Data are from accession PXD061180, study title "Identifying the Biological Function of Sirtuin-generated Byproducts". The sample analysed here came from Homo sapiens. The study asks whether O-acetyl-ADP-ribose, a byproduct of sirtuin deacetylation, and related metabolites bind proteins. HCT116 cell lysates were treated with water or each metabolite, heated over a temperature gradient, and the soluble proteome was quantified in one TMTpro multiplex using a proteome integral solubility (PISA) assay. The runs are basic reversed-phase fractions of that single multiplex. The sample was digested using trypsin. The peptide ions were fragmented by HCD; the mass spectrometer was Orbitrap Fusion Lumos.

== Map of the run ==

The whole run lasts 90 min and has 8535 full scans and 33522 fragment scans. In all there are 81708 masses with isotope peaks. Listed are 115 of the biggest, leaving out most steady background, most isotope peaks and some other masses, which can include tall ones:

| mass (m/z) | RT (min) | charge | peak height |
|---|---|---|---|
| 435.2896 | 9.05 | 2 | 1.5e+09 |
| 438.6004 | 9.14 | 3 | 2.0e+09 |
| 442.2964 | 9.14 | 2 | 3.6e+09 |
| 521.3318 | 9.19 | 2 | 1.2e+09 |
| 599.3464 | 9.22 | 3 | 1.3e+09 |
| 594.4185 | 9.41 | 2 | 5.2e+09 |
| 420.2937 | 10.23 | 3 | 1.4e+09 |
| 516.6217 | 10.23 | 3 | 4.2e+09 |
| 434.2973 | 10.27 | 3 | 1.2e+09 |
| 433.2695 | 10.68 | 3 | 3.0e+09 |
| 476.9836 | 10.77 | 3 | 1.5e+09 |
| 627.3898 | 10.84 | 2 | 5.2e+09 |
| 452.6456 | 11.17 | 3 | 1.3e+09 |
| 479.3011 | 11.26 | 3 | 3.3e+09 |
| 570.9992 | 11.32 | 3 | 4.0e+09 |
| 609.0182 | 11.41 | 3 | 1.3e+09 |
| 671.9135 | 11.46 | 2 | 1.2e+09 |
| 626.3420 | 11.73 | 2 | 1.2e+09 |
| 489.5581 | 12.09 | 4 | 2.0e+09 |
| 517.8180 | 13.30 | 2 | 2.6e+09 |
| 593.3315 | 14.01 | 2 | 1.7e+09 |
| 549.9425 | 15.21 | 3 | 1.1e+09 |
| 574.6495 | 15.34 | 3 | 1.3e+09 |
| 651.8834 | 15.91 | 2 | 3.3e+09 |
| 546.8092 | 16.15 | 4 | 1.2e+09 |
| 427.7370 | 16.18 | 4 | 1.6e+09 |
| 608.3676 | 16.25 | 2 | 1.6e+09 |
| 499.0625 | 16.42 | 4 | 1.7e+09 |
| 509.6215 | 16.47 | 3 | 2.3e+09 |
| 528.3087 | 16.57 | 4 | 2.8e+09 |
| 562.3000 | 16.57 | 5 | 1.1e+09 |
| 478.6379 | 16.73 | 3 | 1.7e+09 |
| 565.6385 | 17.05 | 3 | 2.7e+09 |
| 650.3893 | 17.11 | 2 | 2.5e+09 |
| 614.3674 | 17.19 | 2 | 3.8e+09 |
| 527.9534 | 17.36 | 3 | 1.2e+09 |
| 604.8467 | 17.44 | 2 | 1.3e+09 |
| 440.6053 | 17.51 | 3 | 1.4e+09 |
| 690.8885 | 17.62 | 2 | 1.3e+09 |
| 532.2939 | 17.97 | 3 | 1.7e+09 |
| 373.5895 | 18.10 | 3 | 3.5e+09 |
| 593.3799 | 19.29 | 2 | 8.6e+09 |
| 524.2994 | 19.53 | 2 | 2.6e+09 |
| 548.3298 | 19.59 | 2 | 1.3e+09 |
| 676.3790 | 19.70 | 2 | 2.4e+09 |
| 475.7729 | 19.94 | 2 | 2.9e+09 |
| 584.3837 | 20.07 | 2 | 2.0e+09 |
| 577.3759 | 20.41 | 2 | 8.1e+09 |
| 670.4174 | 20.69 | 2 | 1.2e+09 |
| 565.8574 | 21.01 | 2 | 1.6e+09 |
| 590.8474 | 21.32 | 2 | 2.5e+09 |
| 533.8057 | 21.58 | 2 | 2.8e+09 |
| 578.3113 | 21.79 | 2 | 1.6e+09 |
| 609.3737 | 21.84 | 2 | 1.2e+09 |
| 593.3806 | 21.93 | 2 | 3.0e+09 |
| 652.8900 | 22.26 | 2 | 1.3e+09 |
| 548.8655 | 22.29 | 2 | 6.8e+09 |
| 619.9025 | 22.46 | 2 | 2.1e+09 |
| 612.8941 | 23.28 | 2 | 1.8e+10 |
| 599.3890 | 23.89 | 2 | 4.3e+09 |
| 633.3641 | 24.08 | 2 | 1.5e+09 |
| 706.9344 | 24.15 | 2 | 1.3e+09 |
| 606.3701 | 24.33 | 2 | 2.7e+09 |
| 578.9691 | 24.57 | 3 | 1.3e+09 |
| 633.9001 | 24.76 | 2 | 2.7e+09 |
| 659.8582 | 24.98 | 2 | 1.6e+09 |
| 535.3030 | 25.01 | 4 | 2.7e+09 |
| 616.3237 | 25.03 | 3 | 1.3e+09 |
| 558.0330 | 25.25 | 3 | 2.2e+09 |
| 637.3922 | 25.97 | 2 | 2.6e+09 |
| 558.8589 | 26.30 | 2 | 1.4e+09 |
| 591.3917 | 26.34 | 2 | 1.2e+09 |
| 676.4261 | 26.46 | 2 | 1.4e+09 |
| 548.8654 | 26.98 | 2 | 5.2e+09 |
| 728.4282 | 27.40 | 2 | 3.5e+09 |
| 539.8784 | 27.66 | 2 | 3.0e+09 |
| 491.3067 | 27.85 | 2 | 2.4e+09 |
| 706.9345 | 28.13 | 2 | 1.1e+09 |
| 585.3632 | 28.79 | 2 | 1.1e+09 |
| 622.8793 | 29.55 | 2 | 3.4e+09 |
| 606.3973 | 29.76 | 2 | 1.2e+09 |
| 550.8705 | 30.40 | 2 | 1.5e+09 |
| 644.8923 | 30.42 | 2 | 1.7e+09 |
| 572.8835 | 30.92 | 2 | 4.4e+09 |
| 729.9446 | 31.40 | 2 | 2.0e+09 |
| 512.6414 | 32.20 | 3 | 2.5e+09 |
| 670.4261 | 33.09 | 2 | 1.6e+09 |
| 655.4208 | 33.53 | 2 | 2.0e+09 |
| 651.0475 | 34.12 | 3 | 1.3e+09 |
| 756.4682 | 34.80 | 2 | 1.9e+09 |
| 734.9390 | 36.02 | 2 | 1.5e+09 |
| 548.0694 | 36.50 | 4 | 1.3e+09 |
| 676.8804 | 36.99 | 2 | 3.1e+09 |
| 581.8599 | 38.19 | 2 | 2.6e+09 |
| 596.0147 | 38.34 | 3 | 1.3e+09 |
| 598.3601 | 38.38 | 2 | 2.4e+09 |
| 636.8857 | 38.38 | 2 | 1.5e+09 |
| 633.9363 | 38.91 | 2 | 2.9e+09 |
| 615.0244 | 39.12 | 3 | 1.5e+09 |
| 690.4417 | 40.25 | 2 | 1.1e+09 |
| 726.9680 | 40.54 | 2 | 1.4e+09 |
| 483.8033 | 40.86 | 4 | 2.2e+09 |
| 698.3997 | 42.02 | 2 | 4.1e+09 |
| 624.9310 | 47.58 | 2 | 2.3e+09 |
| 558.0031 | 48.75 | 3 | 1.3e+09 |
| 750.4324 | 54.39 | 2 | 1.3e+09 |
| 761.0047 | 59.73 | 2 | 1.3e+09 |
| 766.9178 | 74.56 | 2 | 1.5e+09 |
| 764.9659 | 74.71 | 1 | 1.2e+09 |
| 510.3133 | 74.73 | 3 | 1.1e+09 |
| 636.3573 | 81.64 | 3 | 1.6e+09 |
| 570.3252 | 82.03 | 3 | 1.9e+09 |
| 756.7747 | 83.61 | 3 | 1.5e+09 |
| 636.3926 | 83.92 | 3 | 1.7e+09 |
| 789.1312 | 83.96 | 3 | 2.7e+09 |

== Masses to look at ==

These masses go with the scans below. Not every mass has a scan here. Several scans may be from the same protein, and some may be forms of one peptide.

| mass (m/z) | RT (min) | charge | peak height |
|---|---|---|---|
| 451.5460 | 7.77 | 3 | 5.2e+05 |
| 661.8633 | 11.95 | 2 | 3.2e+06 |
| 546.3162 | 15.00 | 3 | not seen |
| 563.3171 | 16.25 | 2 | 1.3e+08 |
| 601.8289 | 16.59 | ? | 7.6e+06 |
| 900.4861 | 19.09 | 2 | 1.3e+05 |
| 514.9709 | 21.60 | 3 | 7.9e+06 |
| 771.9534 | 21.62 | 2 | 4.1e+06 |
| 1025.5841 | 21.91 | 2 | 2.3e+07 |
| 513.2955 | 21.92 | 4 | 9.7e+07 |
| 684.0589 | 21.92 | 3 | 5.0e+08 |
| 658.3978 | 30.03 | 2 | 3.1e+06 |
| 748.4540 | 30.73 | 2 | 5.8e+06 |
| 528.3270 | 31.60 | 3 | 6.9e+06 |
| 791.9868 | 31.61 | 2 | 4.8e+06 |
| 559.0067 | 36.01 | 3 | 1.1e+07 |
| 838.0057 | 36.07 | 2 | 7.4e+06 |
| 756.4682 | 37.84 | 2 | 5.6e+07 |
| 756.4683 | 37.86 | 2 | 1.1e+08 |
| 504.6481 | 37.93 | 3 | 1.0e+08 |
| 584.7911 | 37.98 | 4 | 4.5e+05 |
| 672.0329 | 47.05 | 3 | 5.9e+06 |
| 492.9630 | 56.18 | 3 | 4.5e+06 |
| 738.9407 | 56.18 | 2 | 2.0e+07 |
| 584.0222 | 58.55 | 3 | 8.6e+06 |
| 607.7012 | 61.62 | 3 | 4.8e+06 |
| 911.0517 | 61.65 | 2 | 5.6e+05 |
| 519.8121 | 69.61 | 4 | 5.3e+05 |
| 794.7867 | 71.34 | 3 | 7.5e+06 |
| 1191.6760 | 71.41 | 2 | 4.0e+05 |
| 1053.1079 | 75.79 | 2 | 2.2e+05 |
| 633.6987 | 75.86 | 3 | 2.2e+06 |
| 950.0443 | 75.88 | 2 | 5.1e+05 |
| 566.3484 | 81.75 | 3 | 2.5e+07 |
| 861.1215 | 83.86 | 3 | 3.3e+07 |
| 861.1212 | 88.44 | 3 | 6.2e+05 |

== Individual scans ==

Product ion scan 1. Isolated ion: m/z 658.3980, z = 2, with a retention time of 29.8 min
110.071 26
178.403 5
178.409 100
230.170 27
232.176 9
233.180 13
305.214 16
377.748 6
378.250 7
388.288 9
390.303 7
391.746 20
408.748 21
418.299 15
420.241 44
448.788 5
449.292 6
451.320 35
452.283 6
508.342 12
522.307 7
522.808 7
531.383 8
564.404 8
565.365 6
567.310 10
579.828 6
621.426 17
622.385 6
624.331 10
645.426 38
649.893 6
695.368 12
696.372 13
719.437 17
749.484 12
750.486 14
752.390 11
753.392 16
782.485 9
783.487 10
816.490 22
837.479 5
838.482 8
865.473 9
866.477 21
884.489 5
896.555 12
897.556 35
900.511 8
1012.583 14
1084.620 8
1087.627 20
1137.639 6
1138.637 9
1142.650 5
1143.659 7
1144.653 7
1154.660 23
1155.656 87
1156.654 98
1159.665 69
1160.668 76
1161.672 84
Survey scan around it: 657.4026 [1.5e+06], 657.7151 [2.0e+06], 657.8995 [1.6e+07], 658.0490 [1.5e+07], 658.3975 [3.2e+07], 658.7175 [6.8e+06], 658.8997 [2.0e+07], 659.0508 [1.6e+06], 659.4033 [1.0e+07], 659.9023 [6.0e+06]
Peaks accounted for: 451.32 = y1 +K(+304.21); 564.40 = y2 +L; 621.43 = y3 +G; 749.48 = y5 +GA; 896.56 = y6 +F; 420.24 = b1 +(+304.21)-D; 567.31 = b2 +F; 624.33 = b3 +G; 695.37 = b4 +A; 752.39 = b5 +G; 865.47 = b6 +L; 837.48 = a6; 305.21 = whole tag
Peptide call: (+304.21)-DFGAGLK(+304.21)
Confidence: 0.99

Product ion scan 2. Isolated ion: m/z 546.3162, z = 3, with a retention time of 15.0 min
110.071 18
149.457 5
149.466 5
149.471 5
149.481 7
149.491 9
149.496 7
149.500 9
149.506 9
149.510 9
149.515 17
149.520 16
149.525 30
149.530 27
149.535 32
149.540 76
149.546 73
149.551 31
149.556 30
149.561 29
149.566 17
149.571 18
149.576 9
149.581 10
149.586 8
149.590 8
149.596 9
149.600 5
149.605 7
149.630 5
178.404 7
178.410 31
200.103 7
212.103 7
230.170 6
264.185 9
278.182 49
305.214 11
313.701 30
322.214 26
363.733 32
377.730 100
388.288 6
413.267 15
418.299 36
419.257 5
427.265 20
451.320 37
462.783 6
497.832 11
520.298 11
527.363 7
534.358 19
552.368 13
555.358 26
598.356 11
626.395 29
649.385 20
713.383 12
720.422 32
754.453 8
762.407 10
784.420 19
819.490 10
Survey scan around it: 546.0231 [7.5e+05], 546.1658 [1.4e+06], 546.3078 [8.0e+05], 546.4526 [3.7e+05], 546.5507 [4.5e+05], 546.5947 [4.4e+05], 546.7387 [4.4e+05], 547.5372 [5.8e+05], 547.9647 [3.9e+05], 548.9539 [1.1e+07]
Peaks accounted for: 451.32 = y1 +K(+304.21); 598.36 = y2 +M(+15.99); 713.38 = y3 +D; 784.42 = y4 +A; 418.30 = b1 +(+304.21)-L; 555.36 = b2 +H; 278.18 = b2^2; 626.40 = b3 +A; 313.70 = b3^2; 754.45 = b4 +Q; 377.73 = b4^2; 427.27 = b5^2 +V; 462.78 = b6^2 +A; 520.30 = b7^2 +D; 534.36 = y2-CH4SO; 649.39 = y3-CH4SO; 720.42 = y4-CH4SO; 819.49 = y5-CH4SO; 527.36 = a2; 110.07 = immonium H; 305.21 = whole tag
Peptide call: (+304.21)-LHAQVADM(+15.99)K(+304.21)
Confidence: 0.99

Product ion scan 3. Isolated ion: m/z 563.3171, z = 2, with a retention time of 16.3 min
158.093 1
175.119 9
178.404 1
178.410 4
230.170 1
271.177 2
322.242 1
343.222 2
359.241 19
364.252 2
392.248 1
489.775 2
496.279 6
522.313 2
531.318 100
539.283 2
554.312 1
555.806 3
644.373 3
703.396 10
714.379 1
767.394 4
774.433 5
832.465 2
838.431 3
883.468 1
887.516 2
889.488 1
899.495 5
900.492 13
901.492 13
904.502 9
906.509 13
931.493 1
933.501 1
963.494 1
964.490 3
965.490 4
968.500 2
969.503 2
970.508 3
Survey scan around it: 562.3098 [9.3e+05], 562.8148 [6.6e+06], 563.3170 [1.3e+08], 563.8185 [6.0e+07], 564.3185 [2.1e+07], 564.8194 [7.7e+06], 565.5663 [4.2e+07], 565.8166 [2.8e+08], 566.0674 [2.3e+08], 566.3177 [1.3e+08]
Peaks accounted for: 175.12 = y1 +R; 359.24 = y3 +AI; 392.25 = b1 +(+304.21)-S; 539.28 = b2 +M(+15.99); 767.39 = b4 +LD; 838.43 = b5 +A; 158.09 = y1-NH3; 271.18 = y2-NH3; 703.40 = b4-CH4SO; 774.43 = b5-CH4SO; 887.52 = b6-CH4SO; 933.50 = b6-H2O; 364.25 = a1; 531.32 = precursor-CH4SO^2; 554.31 = precursor-H2O^2
Peptide call: (+304.21)-SM(+15.99)LDAIR
Confidence: 0.99

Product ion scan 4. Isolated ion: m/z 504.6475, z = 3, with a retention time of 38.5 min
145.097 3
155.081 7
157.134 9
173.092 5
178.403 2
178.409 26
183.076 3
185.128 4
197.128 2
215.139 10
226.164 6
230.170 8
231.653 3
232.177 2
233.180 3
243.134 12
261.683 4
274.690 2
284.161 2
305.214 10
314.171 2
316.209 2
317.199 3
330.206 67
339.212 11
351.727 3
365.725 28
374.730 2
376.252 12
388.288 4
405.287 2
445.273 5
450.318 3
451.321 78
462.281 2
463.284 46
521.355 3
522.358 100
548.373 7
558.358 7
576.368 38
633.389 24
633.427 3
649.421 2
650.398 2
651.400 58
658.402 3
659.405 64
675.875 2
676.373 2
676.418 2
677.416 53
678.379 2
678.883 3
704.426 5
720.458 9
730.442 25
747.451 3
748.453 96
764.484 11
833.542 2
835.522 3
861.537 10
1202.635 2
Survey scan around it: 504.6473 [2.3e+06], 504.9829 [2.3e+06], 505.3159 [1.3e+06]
Peaks accounted for: 451.32 = y1 +K(+304.21); 226.16 = y1^2; 522.36 = y2 +A; 261.68 = y2^2; 651.40 = y3 +E; 764.48 = y4 +L; 835.52 = y5 +A; 376.25 = b1 +(+304.21)-A; 463.28 = b2 +S; 576.37 = b3 +I; 677.42 = b4 +T; 748.45 = b5 +A; 861.54 = b6 +L; 633.39 = y3-H2O; 317.20 = y3-H2O^2; 747.45 = y4-NH3; 445.27 = b2-H2O; 558.36 = b3-H2O; 659.41 = b4-H2O; 730.44 = b5-H2O; 548.37 = a3; 649.42 = a4; 720.46 = a5; 833.54 = a6; 145.10 = internal TA-CO; 155.08 = internal TA-H2O; 157.13 = internal AL-CO; 173.09 = internal TA; 185.13 = internal AL; 197.13 = internal IT-H2O; 215.14 = internal IT; 243.13 = internal LE; 314.17 = internal ALE; 305.21 = whole tag
Peptide call: (+304.21)-ASITALEAK(+304.21)
Confidence: 0.98

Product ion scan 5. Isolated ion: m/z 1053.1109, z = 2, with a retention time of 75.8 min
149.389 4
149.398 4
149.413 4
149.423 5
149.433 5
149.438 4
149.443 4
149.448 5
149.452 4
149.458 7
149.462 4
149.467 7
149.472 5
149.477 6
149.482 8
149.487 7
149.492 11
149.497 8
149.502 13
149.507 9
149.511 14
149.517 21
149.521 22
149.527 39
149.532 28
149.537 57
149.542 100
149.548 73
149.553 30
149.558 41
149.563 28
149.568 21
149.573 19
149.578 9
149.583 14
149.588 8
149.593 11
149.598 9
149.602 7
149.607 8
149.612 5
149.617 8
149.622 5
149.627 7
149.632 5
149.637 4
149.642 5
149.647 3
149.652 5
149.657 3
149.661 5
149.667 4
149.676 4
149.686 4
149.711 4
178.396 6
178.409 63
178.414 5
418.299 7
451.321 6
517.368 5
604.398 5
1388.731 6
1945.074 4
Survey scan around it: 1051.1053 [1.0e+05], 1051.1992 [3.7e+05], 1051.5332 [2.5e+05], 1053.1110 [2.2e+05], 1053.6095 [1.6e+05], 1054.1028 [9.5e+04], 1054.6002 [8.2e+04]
Peaks accounted for: -
Peptide call: none found

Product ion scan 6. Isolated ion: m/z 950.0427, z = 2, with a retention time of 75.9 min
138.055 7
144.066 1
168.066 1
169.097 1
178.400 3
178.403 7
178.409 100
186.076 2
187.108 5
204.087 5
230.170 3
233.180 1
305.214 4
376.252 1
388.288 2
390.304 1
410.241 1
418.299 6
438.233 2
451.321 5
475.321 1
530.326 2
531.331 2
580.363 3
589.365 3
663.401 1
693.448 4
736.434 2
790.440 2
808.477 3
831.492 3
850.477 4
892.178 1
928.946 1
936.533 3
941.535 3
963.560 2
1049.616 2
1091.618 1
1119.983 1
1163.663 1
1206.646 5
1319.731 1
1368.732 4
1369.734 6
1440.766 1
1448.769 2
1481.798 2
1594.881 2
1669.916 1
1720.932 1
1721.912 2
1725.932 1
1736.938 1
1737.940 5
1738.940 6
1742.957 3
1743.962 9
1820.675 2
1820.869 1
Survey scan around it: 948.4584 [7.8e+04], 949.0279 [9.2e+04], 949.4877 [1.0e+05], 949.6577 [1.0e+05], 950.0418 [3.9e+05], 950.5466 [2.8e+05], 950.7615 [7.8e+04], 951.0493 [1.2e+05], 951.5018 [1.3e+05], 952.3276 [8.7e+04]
Peaks accounted for: 451.32 = y1 +K(+304.21); 580.36 = y2 +E; 693.45 = y3 +I; 808.48 = y4 +D; 936.53 = y5 +Q; 1049.62 = y6 +L; 1163.66 = y7 +N; 1481.80 = y10 +GNF; 418.30 = b1 +(+304.21)-L; 475.32 = b2 +G; 589.37 = b3 +N; 736.43 = b4 +F; 850.48 = b5 +N; 963.56 = b6 +L; 1091.62 = b7 +Q; 1206.65 = b8 +D; 1319.73 = b9 +I; 1448.77 = b10 +E; 390.30 = a1; 941.54 = precursor-NH3^2; 305.21 = whole tag
Peptide call: (+304.21)-LGNFNLQDIEK(+304.21)
Confidence: 0.99

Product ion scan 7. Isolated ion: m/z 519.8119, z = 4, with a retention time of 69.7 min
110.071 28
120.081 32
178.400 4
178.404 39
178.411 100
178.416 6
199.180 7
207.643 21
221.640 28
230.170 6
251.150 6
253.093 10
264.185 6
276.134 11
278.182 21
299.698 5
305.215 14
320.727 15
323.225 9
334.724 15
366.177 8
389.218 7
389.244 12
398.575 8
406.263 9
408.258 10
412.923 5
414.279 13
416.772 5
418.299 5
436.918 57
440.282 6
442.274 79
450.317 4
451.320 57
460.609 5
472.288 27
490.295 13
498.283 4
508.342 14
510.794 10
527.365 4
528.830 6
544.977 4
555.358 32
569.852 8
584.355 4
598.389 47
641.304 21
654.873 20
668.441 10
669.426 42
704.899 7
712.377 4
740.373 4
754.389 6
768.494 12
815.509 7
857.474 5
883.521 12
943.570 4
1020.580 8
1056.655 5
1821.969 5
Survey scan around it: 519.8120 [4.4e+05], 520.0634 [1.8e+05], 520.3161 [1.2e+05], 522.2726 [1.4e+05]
Peaks accounted for: 451.32 = y1 +K(+304.21); 598.39 = y2 +F; 299.70 = y2^2; 669.43 = y3 +A; 768.49 = y4 +V; 883.52 = y5 +D; 1020.58 = y6 +H; 510.79 = y6^2; 704.90 = y9^2 +FQL; 442.27 = b1 +(+304.21)-H; 221.64 = b1^2; 555.36 = b2 +L; 278.18 = b2^2; 668.44 = b3 +I; 334.72 = b3^2; 815.51 = b4 +F; 408.26 = b4^2; 943.57 = b5 +Q; 472.29 = b5^2; 1056.66 = b6 +L; 528.83 = b6^2; 398.58 = b7^3 +H; 654.87 = b8^2 +D; 436.92 = b8^3; 414.28 = a1; 527.37 = a2; 251.15 = internal LH; 253.09 = internal HD; 276.13 = internal FQ; 366.18 = internal LHD; 389.22 = internal IFQ; 110.07 = immonium H; 120.08 = immonium F; 305.22 = whole tag
Peptide call: (+304.21)-HLIFQLHDVAFK(+304.21)
Confidence: 0.99

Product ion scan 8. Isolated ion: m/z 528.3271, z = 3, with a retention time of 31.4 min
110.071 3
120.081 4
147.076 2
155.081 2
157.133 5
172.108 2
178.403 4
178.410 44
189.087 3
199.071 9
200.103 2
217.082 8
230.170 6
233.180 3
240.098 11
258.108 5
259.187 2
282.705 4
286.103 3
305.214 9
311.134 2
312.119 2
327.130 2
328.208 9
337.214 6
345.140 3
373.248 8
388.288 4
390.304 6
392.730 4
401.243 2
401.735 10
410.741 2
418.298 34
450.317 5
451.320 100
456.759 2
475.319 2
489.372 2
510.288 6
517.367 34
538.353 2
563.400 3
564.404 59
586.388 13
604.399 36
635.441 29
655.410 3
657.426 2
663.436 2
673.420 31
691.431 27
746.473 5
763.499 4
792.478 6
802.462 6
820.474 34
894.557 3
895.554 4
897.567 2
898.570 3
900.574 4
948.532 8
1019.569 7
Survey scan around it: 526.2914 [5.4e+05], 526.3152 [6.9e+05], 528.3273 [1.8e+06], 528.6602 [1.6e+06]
Peaks accounted for: 451.32 = y1 +K(+304.21); 564.40 = y2 +L; 282.71 = y2^2; 635.44 = y3 +A; 763.50 = y4 +Q; 418.30 = b1 +(+304.21)-L; 517.37 = b2 +V; 604.40 = b3 +S; 691.43 = b4 +S; 820.47 = b5 +E; 948.53 = b6 +Q; 1019.57 = b7 +A; 746.47 = y4-NH3; 586.39 = b3-H2O; 673.42 = b4-H2O; 802.46 = b5-H2O; 390.30 = a1; 489.37 = a2; 663.44 = a4; 792.48 = a5; 172.11 = internal QA-CO; 189.09 = internal SE-CO; 199.07 = internal SE-H2O; 200.10 = internal QA; 217.08 = internal SE; 240.10 = internal EQ-H2O; 258.11 = internal EQ; 327.13 = internal SEQ-H2O; 345.14 = internal SEQ; 305.21 = whole tag
Peptide call: (+304.21)-LVSSEQALK(+304.21)
Confidence: 0.99

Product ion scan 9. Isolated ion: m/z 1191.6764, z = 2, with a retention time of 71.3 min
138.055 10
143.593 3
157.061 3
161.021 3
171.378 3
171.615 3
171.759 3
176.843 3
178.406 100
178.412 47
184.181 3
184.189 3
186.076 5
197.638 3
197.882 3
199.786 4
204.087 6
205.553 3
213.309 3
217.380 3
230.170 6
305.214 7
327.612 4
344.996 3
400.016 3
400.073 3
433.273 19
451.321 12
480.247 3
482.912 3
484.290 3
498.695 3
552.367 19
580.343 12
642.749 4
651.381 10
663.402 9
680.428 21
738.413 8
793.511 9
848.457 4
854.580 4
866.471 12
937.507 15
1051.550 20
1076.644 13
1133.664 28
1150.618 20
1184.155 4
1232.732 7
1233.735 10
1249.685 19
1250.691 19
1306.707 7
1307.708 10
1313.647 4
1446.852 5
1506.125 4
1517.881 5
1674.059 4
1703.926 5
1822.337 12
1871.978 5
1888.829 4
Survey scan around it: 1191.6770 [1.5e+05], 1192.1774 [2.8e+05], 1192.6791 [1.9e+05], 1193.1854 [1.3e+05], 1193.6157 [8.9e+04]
Peaks accounted for: 451.32 = y1 +K(+304.21); 552.37 = y2 +T; 680.43 = y3 +Q; 793.51 = y4 +I; 1076.64 = y6 +PW; 1133.66 = y7 +G; 1232.73 = y8 +V; 433.27 = b1 +(+304.21)-Q; 580.34 = b2 +F; 651.38 = b3 +A; 738.41 = b4 +S; 866.47 = b5 +Q; 937.51 = b6 +A; 1051.55 = b7 +N; 1150.62 = b8 +V; 1249.69 = b9 +V; 1306.71 = b10 +G; 663.40 = y3-NH3; 848.46 = b5-H2O; 305.21 = whole tag; 1233.74 = y8 iso1; 1250.69 = b9 iso1; 1307.71 = b10 iso1
Peptide call: (+304.21)-QFASQANVVGPWIQTK(+304.21)
Confidence: 0.99

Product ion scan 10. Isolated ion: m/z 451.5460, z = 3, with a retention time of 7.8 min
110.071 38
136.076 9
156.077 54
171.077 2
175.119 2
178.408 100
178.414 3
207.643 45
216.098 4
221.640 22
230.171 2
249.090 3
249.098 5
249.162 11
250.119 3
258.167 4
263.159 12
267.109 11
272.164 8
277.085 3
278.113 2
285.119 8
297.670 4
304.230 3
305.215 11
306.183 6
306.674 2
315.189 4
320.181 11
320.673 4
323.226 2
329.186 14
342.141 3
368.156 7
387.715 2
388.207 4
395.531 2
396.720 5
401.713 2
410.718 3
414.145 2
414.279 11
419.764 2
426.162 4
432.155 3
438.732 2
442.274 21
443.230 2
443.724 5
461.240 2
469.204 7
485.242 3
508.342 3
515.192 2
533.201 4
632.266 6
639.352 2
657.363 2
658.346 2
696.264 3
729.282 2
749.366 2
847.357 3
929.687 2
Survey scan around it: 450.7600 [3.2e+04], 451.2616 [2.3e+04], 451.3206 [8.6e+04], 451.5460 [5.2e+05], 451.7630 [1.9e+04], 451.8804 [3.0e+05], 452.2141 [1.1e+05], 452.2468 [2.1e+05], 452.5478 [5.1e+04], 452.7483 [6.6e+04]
Peaks accounted for: 156.08 = y1 +H; 285.12 = y2 +E; 432.16 = y3 +M(+15.99); 533.20 = y4 +T; 696.26 = y5 +Y; 442.27 = b1 +(+304.21)-H; 221.64 = b1^2; 272.16 = b2^2 +T; 657.36 = b3 +N; 329.19 = b3^2; 410.72 = b4^2 +Y; 461.24 = b5^2 +T; 267.11 = y2-H2O; 368.16 = y3-CH4SO; 414.15 = y3-H2O; 469.20 = y4-CH4SO; 515.19 = y4-H2O; 632.27 = y5-CH4SO; 847.36 = y7-CH4SO; 263.16 = b2-H2O^2; 639.35 = b3-H2O; 320.18 = b3-H2O^2; 320.67 = b3-NH3^2; 401.71 = b4-H2O^2; 414.28 = a1; 216.10 = internal TN; 249.09 = internal TM(+15.99); 250.12 = internal NY-CO; 277.09 = internal M(+15.99)E; 278.11 = internal NY; 110.07 = immonium H; 136.08 = immonium Y; 305.22 = whole tag
Peptide call: (+304.21)-HTNYTM(+15.99)EH
Confidence: 0.99

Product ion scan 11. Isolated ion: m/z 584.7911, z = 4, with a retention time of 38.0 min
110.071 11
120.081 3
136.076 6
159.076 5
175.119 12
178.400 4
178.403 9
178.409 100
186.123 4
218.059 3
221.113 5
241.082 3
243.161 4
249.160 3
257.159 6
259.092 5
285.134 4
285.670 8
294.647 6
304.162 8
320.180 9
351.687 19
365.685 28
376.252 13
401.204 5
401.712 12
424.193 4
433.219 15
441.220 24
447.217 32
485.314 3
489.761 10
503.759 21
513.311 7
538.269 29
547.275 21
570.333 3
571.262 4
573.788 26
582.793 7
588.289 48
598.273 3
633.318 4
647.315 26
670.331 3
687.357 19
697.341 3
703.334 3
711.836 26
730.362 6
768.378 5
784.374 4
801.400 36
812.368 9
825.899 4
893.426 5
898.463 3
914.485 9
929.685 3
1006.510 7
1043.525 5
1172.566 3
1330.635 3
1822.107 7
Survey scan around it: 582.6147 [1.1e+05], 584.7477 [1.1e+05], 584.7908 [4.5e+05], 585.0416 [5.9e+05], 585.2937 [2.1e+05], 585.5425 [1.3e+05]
Peaks accounted for: 175.12 = y1 +R; 304.16 = y2 +E; 441.22 = y3 +H; 221.11 = y3^2; 588.29 = y4 +F; 294.65 = y4^2; 687.36 = y5 +V; 801.40 = y6 +N; 401.20 = y6^2; 914.49 = y7 +L; 1043.53 = y8 +E; 1172.57 = y9 +E; 1330.64 = y11 +SA; 376.25 = b1 +(+304.21)-A; 513.31 = b2 +H; 257.16 = b2^2; 570.33 = b3 +G; 285.67 = b3^2; 730.36 = b4 +C(+57.02); 365.69 = b4^2; 893.43 = b5 +Y; 447.22 = b5^2; 1006.51 = b6 +L; 503.76 = b6^2; 547.28 = b7^2 +S; 582.79 = b8^2 +A; 647.32 = b9^2 +E; 711.84 = b10^2 +E; 768.38 = b11^2 +L; 424.19 = y3-NH3; 571.26 = y4-NH3; 670.33 = y5-NH3; 784.37 = y6-NH3; 538.27 = b7-H2O^2; 573.79 = b8-H2O^2; 485.31 = a2; 159.08 = internal SA; 218.06 = internal GC(+57.02); 241.08 = internal EE-H2O; 259.09 = internal EE; 285.13 = internal FH; 110.07 = immonium H; 120.08 = immonium F; 136.08 = immonium Y
Peptide call: (+304.21)-AHGC(+57.02)YLSAEELNVFHER
Confidence: 0.99

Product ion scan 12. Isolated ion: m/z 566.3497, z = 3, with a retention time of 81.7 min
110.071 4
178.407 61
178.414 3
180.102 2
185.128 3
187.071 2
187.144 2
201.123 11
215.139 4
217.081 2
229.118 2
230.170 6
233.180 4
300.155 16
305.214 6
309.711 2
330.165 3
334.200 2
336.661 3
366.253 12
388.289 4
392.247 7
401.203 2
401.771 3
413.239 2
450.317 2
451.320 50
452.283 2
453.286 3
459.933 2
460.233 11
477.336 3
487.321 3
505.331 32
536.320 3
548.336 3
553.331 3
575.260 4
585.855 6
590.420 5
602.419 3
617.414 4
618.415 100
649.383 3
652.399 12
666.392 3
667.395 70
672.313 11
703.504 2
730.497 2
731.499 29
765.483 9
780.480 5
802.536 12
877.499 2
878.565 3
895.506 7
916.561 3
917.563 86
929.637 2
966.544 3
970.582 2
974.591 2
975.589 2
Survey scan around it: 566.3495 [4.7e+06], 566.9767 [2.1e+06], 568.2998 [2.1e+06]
Peaks accounted for: 451.32 = y1 +K(+304.21); 667.40 = y3 +TD; 334.20 = y3^2; 780.48 = y4 +I; 895.51 = y5 +D; 966.54 = y6 +A; 392.25 = b1 +(+304.21)-S; 505.33 = b2 +L; 618.42 = b3 +L; 731.50 = b4 +L; 802.54 = b5 +A; 917.56 = b6 +D; 548.34 = y2-H2O; 649.38 = y3-H2O; 877.50 = y5-H2O; 487.32 = b2-H2O; 477.34 = a2; 590.42 = a3; 703.50 = a4; 185.13 = internal LA; 187.07 = internal AD; 187.14 = internal IT-CO; 201.12 = internal DI-CO; 215.14 = internal IT; 217.08 = internal TD; 229.12 = internal DI; 300.16 = internal LAD; 330.17 = internal DIT; 401.20 = internal ADIT; 413.24 = internal LLAD; 305.21 = whole tag
Peptide call: (+304.21)-SLLLADITDK(+304.21)
Confidence: 0.99

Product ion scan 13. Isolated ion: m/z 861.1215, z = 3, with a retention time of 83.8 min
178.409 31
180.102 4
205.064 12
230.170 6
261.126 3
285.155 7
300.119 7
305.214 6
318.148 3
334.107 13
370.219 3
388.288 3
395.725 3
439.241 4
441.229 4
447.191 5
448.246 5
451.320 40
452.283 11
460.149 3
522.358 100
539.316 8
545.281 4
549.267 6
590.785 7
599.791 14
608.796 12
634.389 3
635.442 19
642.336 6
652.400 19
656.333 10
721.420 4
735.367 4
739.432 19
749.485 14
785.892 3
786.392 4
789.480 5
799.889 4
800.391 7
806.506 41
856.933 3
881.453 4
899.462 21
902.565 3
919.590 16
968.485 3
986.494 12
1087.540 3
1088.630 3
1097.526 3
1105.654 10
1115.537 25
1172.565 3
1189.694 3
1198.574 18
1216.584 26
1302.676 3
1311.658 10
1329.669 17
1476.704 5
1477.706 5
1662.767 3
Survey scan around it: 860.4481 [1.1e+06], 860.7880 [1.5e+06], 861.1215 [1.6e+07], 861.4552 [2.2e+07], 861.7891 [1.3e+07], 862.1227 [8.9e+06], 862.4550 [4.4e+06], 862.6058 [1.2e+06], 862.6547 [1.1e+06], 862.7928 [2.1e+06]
Peaks accounted for: 451.32 = y1 +K(+304.21); 522.36 = y2 +A; 635.44 = y3 +I; 749.49 = y4 +N; 806.51 = y5 +G; 919.59 = y6 +L; 1105.65 = y8 +GE; 452.28 = b1 +(+304.21)-F; 539.32 = b2 +S; 652.40 = b3 +L; 739.43 = b4 +S; 899.46 = b5 +C(+57.02); 986.49 = b6 +S; 1115.54 = b7 +E; 1216.58 = b8 +T; 1329.67 = b9 +L; 1476.70 = b10 +M(+15.99); 1662.77 = b12 +GE; 789.48 = y5-NH3; 902.57 = y6-NH3; 1088.63 = y8-NH3; 634.39 = b3-H2O; 721.42 = b4-H2O; 881.45 = b5-H2O; 968.49 = b6-H2O; 1097.53 = b7-H2O; 1198.57 = b8-H2O; 1311.66 = b9-H2O; 1087.54 = a7; 205.06 = internal M(+15.99)G; 261.13 = internal LM(+15.99); 285.16 = internal LGN; 318.15 = internal LM(+15.99)G; 334.11 = internal M(+15.99)GE; 447.19 = internal LM(+15.99)GE; 305.21 = whole tag; 1477.71 = b10 iso1
Peptide call: (+304.21)-FSLSC(+57.02)SETLM(+15.99)GELGNIAK(+304.21)
Confidence: 0.99

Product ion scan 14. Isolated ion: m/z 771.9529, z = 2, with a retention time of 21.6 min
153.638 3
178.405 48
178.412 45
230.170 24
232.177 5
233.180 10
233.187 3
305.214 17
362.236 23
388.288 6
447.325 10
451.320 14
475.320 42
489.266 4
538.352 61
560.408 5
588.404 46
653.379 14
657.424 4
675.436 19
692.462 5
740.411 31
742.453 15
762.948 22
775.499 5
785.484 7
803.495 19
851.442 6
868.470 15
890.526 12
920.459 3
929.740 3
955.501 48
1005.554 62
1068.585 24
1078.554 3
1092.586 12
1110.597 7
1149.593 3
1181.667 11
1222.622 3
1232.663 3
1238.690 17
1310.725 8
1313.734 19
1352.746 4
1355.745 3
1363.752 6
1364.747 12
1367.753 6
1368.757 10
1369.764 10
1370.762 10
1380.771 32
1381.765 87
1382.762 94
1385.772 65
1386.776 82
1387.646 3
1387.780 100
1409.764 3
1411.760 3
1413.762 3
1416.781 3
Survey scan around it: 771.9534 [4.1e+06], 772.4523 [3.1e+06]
Peaks accounted for: 451.32 = y1 +K(+304.21); 538.35 = y2 +S; 653.38 = y3 +D; 740.41 = y4 +S; 868.47 = y5 +Q; 955.50 = y6 +S; 1068.59 = y7 +L; 1181.67 = y8 +L; 362.24 = b1 +(+304.21)-G; 475.32 = b2 +L; 588.40 = b3 +L; 675.44 = b4 +S; 803.50 = b5 +Q; 890.53 = b6 +S; 1005.55 = b7 +D; 1092.59 = b8 +S; 851.44 = y5-NH3; 657.42 = b4-H2O; 785.48 = b5-H2O; 447.33 = a2; 560.41 = a3; 775.50 = a5; 762.95 = precursor-H2O^2; 305.21 = whole tag
Peptide call: (+304.21)-GLLSQSDSK(+304.21)
Confidence: 0.99

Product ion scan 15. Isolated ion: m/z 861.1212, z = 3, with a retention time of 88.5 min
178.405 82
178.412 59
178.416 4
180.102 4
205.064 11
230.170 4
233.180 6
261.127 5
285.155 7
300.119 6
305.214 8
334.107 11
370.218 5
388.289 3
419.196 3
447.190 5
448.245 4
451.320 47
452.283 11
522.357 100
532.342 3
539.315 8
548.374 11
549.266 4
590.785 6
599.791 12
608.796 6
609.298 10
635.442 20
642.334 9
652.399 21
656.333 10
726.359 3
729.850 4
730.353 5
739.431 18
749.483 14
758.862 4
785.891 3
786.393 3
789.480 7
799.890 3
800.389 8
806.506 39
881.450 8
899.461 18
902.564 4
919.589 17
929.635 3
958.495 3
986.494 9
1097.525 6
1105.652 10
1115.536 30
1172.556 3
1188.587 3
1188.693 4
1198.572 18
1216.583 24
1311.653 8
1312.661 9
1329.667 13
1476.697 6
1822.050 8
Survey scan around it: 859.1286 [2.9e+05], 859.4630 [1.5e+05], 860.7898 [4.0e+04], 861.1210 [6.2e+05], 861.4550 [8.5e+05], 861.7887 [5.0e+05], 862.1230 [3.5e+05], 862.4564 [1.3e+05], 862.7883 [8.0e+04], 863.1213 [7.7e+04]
Same precursor as scan 13, but 5 min later. Shared peaks include that scan's b10, y1, y2, y3, y4, y5, y6 and y8.
Peaks accounted for: 451.32 = y1 +K(+304.21); 522.36 = y2 +A; 635.44 = y3 +I; 749.48 = y4 +N; 806.51 = y5 +G; 919.59 = y6 +L; 1105.65 = y8 +GE; 452.28 = b1 +(+304.21)-F; 539.32 = b2 +S; 652.40 = b3 +L; 739.43 = b4 +S; 899.46 = b5 +C(+57.02); 986.49 = b6 +S; 1115.54 = b7 +E; 1216.58 = b8 +T; 1329.67 = b9 +L; 1476.70 = b10 +M(+15.99); 789.48 = y5-NH3; 902.56 = y6-NH3; 1188.69 = y9-CH4SO; 881.45 = b5-H2O; 1097.53 = b7-H2O; 1198.57 = b8-H2O; 1311.65 = b9-H2O; 958.50 = a6; 1188.59 = a8; 205.06 = internal M(+15.99)G; 261.13 = internal LM(+15.99); 285.16 = internal LGN; 334.11 = internal M(+15.99)GE; 419.20 = internal TLM(+15.99)G; 447.19 = internal LM(+15.99)GE; 305.21 = whole tag; 1312.66 = b9-H2O iso1
Peptide call: (+304.21)-FSLSC(+57.02)SETLM(+15.99)GELGNIAK(+304.21)
Confidence: 0.99

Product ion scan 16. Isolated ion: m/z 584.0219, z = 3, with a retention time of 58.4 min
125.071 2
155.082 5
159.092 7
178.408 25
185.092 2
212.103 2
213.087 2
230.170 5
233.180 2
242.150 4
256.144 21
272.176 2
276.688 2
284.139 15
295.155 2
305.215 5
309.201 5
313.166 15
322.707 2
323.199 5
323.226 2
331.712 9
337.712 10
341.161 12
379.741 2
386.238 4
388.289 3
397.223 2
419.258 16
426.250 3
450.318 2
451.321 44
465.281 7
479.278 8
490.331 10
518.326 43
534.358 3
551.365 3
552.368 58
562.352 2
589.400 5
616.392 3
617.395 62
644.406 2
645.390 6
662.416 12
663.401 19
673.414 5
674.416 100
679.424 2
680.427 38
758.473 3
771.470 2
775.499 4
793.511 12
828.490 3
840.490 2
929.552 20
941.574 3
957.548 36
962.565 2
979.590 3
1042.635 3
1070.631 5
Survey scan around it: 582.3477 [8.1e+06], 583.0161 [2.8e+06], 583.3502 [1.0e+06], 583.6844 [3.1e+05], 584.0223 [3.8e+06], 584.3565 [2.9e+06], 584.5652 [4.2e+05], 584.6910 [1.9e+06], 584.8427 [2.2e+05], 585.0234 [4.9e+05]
Relative to scan 9, the neutral mass is about 632.29 Da lighter. The peaks in common include that scan's y1, y2, y3 and y4. Shifted by that mass: that scan's b7 to 419.26 (b1 here), b8 to 518.33 (b2 here), b9 to 617.40 (b3 here), b10 to 674.42 (b4 here).
Peaks accounted for: 451.32 = y1 +K(+304.21); 552.37 = y2 +T; 276.69 = y2^2; 680.43 = y3 +Q; 793.51 = y4 +I; 979.59 = y5 +W; 419.26 = b1 +(+304.21)-N; 518.33 = b2 +V; 617.40 = b3 +V; 674.42 = b4 +G; 771.47 = b5 +P; 957.55 = b6 +W; 1070.63 = b7 +I; 534.36 = y2-H2O; 662.42 = y3-H2O; 663.40 = y3-NH3; 331.71 = y3-H2O^2; 775.50 = y4-H2O; 962.57 = y5-NH3; 490.33 = a2; 589.40 = a3; 929.55 = a6; 1042.64 = a7; 155.08 = internal GP; 242.15 = internal IQ; 256.14 = internal PW-CO; 284.14 = internal PW; 341.16 = internal GPW; 397.22 = internal PWI; 159.09 = immonium W; 305.22 = whole tag
Peptide call: (+304.21)-NVVGPWIQTK(+304.21)
Confidence: 0.99

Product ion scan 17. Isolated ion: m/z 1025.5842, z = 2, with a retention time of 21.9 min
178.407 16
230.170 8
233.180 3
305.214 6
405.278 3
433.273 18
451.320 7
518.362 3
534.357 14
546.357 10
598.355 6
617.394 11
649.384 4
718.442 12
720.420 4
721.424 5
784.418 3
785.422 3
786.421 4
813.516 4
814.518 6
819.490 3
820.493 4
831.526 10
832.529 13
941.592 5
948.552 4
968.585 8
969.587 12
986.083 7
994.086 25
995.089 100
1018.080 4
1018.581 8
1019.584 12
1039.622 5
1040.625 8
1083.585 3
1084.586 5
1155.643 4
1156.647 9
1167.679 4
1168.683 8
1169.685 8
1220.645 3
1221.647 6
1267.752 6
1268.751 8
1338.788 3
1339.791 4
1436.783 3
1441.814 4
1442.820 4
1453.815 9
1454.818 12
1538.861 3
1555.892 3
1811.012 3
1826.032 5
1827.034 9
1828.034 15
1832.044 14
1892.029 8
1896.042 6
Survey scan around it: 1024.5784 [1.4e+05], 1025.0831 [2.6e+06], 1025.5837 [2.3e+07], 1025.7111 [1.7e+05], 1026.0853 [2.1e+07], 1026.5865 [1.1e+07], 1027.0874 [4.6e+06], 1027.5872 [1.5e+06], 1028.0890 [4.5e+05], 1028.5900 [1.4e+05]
Against scan 2, this peptide measures about 413.23 Da heavier. The peaks in common include scan 2's y1, y2 and y4. Shifted by that mass: scan 2's b1 to 831.53 (b5 here), b2 to 968.59 (b6 here), b3 to 1039.62 (b7 here), b4 to 1167.68 (b8 here).
Peaks accounted for: 451.32 = y1 +K(+304.21); 598.36 = y2 +M(+15.99); 784.42 = y4 +AD; 433.27 = b1 +(+304.21)-Q; 546.36 = b2 +I; 617.39 = b3 +A; 718.44 = b4 +T; 831.53 = b5 +L; 968.59 = b6 +H; 1039.62 = b7 +A; 1167.68 = b8 +Q; 534.36 = y2-CH4SO; 649.38 = y3-CH4SO; 720.42 = y4-CH4SO; 819.49 = y5-CH4SO; 1018.58 = y7-CH4SO; 1155.64 = y8-CH4SO; 813.52 = b5-H2O; 405.28 = a1; 518.36 = a2; 305.21 = whole tag; 820.49 = y5-CH4SO iso1
Peptide call: (+304.21)-QIATLHAQVADM(+15.99)K(+304.21)
Confidence: 0.99

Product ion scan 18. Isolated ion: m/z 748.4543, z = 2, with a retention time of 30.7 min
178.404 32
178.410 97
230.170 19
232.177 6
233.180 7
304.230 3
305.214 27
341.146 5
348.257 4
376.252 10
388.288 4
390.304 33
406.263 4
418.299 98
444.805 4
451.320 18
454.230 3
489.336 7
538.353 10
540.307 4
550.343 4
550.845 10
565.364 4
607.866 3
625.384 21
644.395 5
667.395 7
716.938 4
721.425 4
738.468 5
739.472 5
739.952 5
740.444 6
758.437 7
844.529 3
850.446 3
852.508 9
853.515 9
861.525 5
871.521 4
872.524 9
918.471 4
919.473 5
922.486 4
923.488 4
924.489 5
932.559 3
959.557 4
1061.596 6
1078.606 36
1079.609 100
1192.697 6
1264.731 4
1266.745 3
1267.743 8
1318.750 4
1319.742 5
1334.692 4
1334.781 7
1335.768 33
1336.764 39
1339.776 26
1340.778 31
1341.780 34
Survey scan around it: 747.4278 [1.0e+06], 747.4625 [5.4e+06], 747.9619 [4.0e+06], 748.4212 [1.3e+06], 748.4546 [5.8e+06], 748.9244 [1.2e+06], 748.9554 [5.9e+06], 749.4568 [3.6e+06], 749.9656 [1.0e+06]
Peaks accounted for: 451.32 = y1 +K(+304.21); 538.35 = y2 +S; 625.38 = y3 +S; 738.47 = y4 +L; 852.51 = y5 +N; 1078.61 = y7 +PE; 418.30 = b1 +(+304.21)-L; 644.40 = b3 +PE; 758.44 = b4 +N; 871.52 = b5 +L; 853.52 = b5-H2O; 390.30 = a1; 341.15 = internal PEN; 454.23 = internal PENL; 305.21 = whole tag
Peptide call: (+304.21)-LPENLSSK(+304.21)
Confidence: 0.99

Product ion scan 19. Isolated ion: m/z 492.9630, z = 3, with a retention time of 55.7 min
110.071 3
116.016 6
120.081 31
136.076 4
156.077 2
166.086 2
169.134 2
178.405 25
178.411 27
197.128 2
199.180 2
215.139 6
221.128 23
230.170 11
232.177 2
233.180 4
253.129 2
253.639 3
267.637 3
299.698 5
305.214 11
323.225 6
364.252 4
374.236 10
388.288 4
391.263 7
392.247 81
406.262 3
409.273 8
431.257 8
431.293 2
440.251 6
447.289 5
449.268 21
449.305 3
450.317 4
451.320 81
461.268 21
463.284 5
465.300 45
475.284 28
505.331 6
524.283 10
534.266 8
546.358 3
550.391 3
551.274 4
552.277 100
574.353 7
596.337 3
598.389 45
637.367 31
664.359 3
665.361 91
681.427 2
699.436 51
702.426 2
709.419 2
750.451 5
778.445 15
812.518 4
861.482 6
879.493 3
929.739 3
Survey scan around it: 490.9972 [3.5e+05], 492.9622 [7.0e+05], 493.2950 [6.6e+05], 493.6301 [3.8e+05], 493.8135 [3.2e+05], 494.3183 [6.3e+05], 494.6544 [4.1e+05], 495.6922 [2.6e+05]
Peaks accounted for: 451.32 = y1 +K(+304.21); 598.39 = y2 +F; 299.70 = y2^2; 699.44 = y3 +T; 812.52 = y4 +I; 392.25 = b1 +(+304.21)-S; 552.28 = b2 +C(+57.02); 665.36 = b3 +L; 778.45 = b4 +I; 879.49 = b5 +T; 681.43 = y3-H2O; 534.27 = b2-H2O; 861.48 = b5-H2O; 364.25 = a1; 524.28 = a2; 637.37 = a3; 750.45 = a4; 197.13 = internal IT-H2O; 215.14 = internal IT; 120.08 = immonium F; 305.21 = whole tag
Peptide call: (+304.21)-SC(+57.02)LITFK(+304.21)
Confidence: 0.99

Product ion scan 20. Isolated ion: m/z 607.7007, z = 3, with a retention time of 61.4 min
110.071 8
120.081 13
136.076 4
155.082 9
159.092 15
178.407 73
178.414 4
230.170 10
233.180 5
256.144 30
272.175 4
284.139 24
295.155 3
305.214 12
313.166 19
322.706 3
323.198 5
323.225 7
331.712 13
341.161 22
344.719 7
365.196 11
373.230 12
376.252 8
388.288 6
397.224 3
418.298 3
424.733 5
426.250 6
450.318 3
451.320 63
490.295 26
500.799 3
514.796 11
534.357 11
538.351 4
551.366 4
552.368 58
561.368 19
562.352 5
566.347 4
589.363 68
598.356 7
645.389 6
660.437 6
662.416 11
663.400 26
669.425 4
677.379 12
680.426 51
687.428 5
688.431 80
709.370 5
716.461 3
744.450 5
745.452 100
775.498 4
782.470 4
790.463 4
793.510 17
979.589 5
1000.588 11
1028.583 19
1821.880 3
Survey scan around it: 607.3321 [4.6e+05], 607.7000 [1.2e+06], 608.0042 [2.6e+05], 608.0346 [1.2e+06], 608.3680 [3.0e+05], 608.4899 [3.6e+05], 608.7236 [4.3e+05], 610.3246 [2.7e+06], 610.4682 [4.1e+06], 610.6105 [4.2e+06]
Against scan 16, this peptide measures about 71.04 Da heavier. Recurring here: scan 16's y1, y2, y3, y4 and y5. Shifted by that mass: scan 16's b1 to 490.30 (b2 here), b2 to 589.36 (b3 here), b3 to 688.43 (b4 here), b4 to 745.45 (b5 here), b6 to 1028.58 (b7 here).
Peaks accounted for: 451.32 = y1 +K(+304.21); 552.37 = y2 +T; 680.43 = y3 +Q; 793.51 = y4 +I; 979.59 = y5 +W; 376.25 = b1 +(+304.21)-A; 490.30 = b2 +N; 589.36 = b3 +V; 688.43 = b4 +V; 745.45 = b5 +G; 1028.58 = b7 +PW; 534.36 = y2-H2O; 662.42 = y3-H2O; 663.40 = y3-NH3; 331.71 = y3-H2O^2; 775.50 = y4-H2O; 561.37 = a3; 660.44 = a4; 1000.59 = a7; 155.08 = internal GP; 256.14 = internal PW-CO; 284.14 = internal PW; 341.16 = internal GPW; 397.22 = internal PWI; 159.09 = immonium W; 305.21 = whole tag
Peptide call: (+304.21)-ANVVGPWIQTK(+304.21)
Confidence: 0.99

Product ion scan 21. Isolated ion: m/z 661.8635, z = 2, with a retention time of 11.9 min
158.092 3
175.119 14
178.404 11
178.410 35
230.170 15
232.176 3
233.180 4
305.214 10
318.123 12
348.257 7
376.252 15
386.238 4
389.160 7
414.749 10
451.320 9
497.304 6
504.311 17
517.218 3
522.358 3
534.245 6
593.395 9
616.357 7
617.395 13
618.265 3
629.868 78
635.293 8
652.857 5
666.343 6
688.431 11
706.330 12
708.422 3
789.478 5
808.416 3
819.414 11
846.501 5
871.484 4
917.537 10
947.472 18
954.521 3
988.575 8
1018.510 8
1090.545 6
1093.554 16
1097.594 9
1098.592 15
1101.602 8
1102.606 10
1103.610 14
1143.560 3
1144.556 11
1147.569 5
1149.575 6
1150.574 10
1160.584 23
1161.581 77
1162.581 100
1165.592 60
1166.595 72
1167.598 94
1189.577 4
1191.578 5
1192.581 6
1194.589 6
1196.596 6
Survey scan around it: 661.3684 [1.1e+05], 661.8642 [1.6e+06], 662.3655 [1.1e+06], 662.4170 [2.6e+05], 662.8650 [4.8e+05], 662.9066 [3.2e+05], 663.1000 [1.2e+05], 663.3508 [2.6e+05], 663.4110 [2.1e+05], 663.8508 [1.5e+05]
Peaks accounted for: 175.12 = y1 +R; 534.25 = y5; 635.29 = y6 +T; 706.33 = y7 +A; 819.41 = y8 +L; 947.47 = y9 +Q; 376.25 = b1 +(+304.21)-A; 504.31 = b2 +Q; 617.40 = b3 +L; 688.43 = b4 +A; 789.48 = b5 +T; 846.50 = b6 +G; 917.54 = b7 +A; 988.58 = b8 +A; 158.09 = y1-NH3; 318.12 = y2-NH3; 389.16 = y3-NH3; 517.22 = y5-NH3; 618.27 = y6-NH3; 348.26 = a1; 652.86 = precursor-H2O^2; 305.21 = whole tag
Peptide call: (+304.21)-AQLATGAAC(+57.02)R
Confidence: 0.99

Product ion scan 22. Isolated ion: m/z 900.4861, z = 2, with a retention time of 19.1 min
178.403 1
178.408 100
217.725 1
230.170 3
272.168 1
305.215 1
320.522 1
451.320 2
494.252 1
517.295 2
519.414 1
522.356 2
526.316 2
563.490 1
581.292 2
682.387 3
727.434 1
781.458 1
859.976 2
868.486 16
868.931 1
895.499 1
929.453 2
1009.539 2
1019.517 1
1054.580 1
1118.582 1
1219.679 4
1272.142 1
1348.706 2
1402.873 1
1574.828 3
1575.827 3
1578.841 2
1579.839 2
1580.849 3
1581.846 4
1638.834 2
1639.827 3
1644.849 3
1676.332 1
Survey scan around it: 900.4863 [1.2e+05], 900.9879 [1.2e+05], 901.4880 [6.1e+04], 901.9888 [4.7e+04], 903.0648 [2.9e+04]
Peaks accounted for: 451.32 = y1 +K(+304.21); 522.36 = y2 +A; 682.39 = y3 +C(+57.02); 781.46 = y4 +V; 895.50 = y5 +N; 1009.54 = y6 +N; 1219.68 = y8 +PL; 581.29 = b2 +(+304.21)-M(+15.99)E; 1019.52 = b6; 1118.58 = b7 +V; 517.30 = b2-CH4SO; 727.43 = b4-CH4SO; 1054.58 = b7-CH4SO; 868.49 = precursor-CH4SO^2; 305.22 = whole tag
Peptide call: (+304.21)-M(+15.99)EPLNNVC(+57.02)AK(+304.21)
Confidence: 0.90

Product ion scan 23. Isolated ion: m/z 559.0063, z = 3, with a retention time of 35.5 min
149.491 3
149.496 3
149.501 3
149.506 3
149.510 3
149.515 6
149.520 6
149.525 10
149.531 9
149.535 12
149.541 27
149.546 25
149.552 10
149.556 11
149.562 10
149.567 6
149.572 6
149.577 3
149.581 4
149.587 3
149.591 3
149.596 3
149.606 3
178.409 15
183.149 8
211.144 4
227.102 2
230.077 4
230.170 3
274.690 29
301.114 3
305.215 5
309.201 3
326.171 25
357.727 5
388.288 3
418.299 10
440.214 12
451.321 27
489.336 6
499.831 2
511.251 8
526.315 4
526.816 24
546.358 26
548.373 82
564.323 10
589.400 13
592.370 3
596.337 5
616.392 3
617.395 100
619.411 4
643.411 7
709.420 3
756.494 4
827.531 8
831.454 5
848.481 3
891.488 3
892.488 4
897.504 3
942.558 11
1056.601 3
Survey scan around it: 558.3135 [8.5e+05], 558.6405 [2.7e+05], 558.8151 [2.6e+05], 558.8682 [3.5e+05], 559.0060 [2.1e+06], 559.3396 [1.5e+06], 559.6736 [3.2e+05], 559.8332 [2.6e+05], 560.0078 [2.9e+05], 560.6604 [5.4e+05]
Peaks accounted for: 451.32 = y1 +K(+304.21); 548.37 = y2 +P; 274.69 = y2^2; 619.41 = y3 +A; 848.48 = y5 +DN; 418.30 = b1 +(+304.21)-L; 489.34 = b2 +A; 546.36 = b3 +G; 617.40 = b4 +A; 827.53 = b6 +PL; 942.56 = b7 +D; 1056.60 = b8 +N; 831.45 = y5-NH3; 589.40 = a4; 183.15 = internal PL-CO; 211.14 = internal PL; 230.08 = internal DN; 301.11 = internal DNA; 326.17 = internal PLD; 440.21 = internal PLDN; 511.25 = internal PLDNA; 305.22 = whole tag
Peptide call: (+304.21)-LAGAPLDNAPK(+304.21)
Confidence: 0.99

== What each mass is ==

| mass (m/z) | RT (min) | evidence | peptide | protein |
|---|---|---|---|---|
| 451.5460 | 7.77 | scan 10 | (+304.21)-HTNYTM(+15.99)EH | ACTN4 (or a close relative) |
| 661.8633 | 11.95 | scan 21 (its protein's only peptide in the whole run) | (+304.21)-AQLATGAAC(+57.02)R | HDAC6 (rests on one peptide) |
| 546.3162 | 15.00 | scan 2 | (+304.21)-LHAQVADM(+15.99)K(+304.21) | MYH9 |
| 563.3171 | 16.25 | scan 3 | (+304.21)-SM(+15.99)LDAIR | GDA |
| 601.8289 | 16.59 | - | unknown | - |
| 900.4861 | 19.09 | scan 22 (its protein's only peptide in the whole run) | (+304.21)-M(+15.99)EPLNNVC(+57.02)AK(+304.21) | CLCC1 (rests on one peptide) |
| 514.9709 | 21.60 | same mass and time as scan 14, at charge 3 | (+304.21)-GLLSQSDSK(+304.21) | MYH9 |
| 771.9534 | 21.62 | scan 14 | (+304.21)-GLLSQSDSK(+304.21) | MYH9 |
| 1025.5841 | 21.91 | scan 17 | (+304.21)-QIATLHAQVADM(+15.99)K(+304.21) | MYH9 |
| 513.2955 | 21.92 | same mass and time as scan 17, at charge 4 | (+304.21)-QIATLHAQVADM(+15.99)K(+304.21) | MYH9 |
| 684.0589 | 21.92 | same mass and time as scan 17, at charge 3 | (+304.21)-QIATLHAQVADM(+15.99)K(+304.21) | MYH9 |
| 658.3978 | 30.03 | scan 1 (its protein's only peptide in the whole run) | (+304.21)-DFGAGLK(+304.21) | LAMA5 (or a close relative) (rests on one peptide) |
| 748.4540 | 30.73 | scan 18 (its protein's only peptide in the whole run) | (+304.21)-LPENLSSK(+304.21) | GNPTAB (rests on one peptide) |
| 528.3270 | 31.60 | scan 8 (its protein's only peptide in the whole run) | (+304.21)-LVSSEQALK(+304.21) | INTS11 (rests on one peptide) |
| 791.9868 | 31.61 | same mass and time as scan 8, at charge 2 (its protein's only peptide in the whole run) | (+304.21)-LVSSEQALK(+304.21) | INTS11 (rests on one peptide) |
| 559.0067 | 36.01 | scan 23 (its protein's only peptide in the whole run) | (+304.21)-LAGAPLDNAPK(+304.21) | MRPL12 (rests on one peptide) |
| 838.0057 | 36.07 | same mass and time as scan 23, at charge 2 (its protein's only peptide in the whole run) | (+304.21)-LAGAPLDNAPK(+304.21) | MRPL12 (rests on one peptide) |
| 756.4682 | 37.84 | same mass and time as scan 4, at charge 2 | (+304.21)-ASITALEAK(+304.21) | MYH9 |
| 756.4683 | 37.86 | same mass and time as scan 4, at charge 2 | (+304.21)-ASITALEAK(+304.21) | MYH9 |
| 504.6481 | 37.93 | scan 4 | (+304.21)-ASITALEAK(+304.21) | MYH9 |
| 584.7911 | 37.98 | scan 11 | (+304.21)-AHGC(+57.02)YLSAEELNVFHER | GDA |
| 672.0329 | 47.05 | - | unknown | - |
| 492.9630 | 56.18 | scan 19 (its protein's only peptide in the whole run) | (+304.21)-SC(+57.02)LITFK(+304.21) | LPCAT2 (rests on one peptide) |
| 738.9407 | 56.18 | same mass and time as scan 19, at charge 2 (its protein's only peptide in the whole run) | (+304.21)-SC(+57.02)LITFK(+304.21) | LPCAT2 (rests on one peptide) |
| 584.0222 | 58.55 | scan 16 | (+304.21)-NVVGPWIQTK(+304.21) | ACTN4 |
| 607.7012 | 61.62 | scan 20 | (+304.21)-ANVVGPWIQTK(+304.21) | ACTN4 |
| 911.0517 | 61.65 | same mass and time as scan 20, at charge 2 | (+304.21)-ANVVGPWIQTK(+304.21) | ACTN4 |
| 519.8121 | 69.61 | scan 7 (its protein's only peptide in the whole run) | (+304.21)-HLIFQLHDVAFK(+304.21) | PRIMPOL (rests on one peptide) |
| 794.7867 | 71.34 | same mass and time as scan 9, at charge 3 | (+304.21)-QFASQANVVGPWIQTK(+304.21) | ACTN4 |
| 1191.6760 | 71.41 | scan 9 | (+304.21)-QFASQANVVGPWIQTK(+304.21) | ACTN4 |
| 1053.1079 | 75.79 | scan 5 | unknown | - |
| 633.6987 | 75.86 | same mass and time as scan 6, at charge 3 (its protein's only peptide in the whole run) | (+304.21)-LGNFNLQDIEK(+304.21) | TUT7 (rests on one peptide) |
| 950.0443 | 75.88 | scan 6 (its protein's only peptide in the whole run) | (+304.21)-LGNFNLQDIEK(+304.21) | TUT7 (rests on one peptide) |
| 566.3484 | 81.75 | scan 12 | (+304.21)-SLLLADITDK(+304.21) | GDA |
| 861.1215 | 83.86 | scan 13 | (+304.21)-FSLSC(+57.02)SETLM(+15.99)GELGNIAK(+304.21) | GDA |
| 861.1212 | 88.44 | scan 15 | (+304.21)-FSLSC(+57.02)SETLM(+15.99)GELGNIAK(+304.21) | GDA |

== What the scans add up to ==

- Scans 2, 4, 14 and 17: 4 peptides of Myosin-9 (MYH9, P35579). These scans cover residues 1287-1295, 1358-1370 and 1807-1815 of its 1960 residues.
- Scans 3, 11, 12, 13 and 15: 4 peptides of Guanine deaminase (GDA, Q9Y2T3). These scans cover residues 150-159, 214-231, 278-294 and 338-344 of its 454 residues.
- Scans 9, 10, 16 and 20: 4 peptides of Alpha-actinin-4 (ACTN4, O43707). These scans cover residues 653-668 and 724-731 of its 911 residues. 1 of the peptides could also come from a close relative.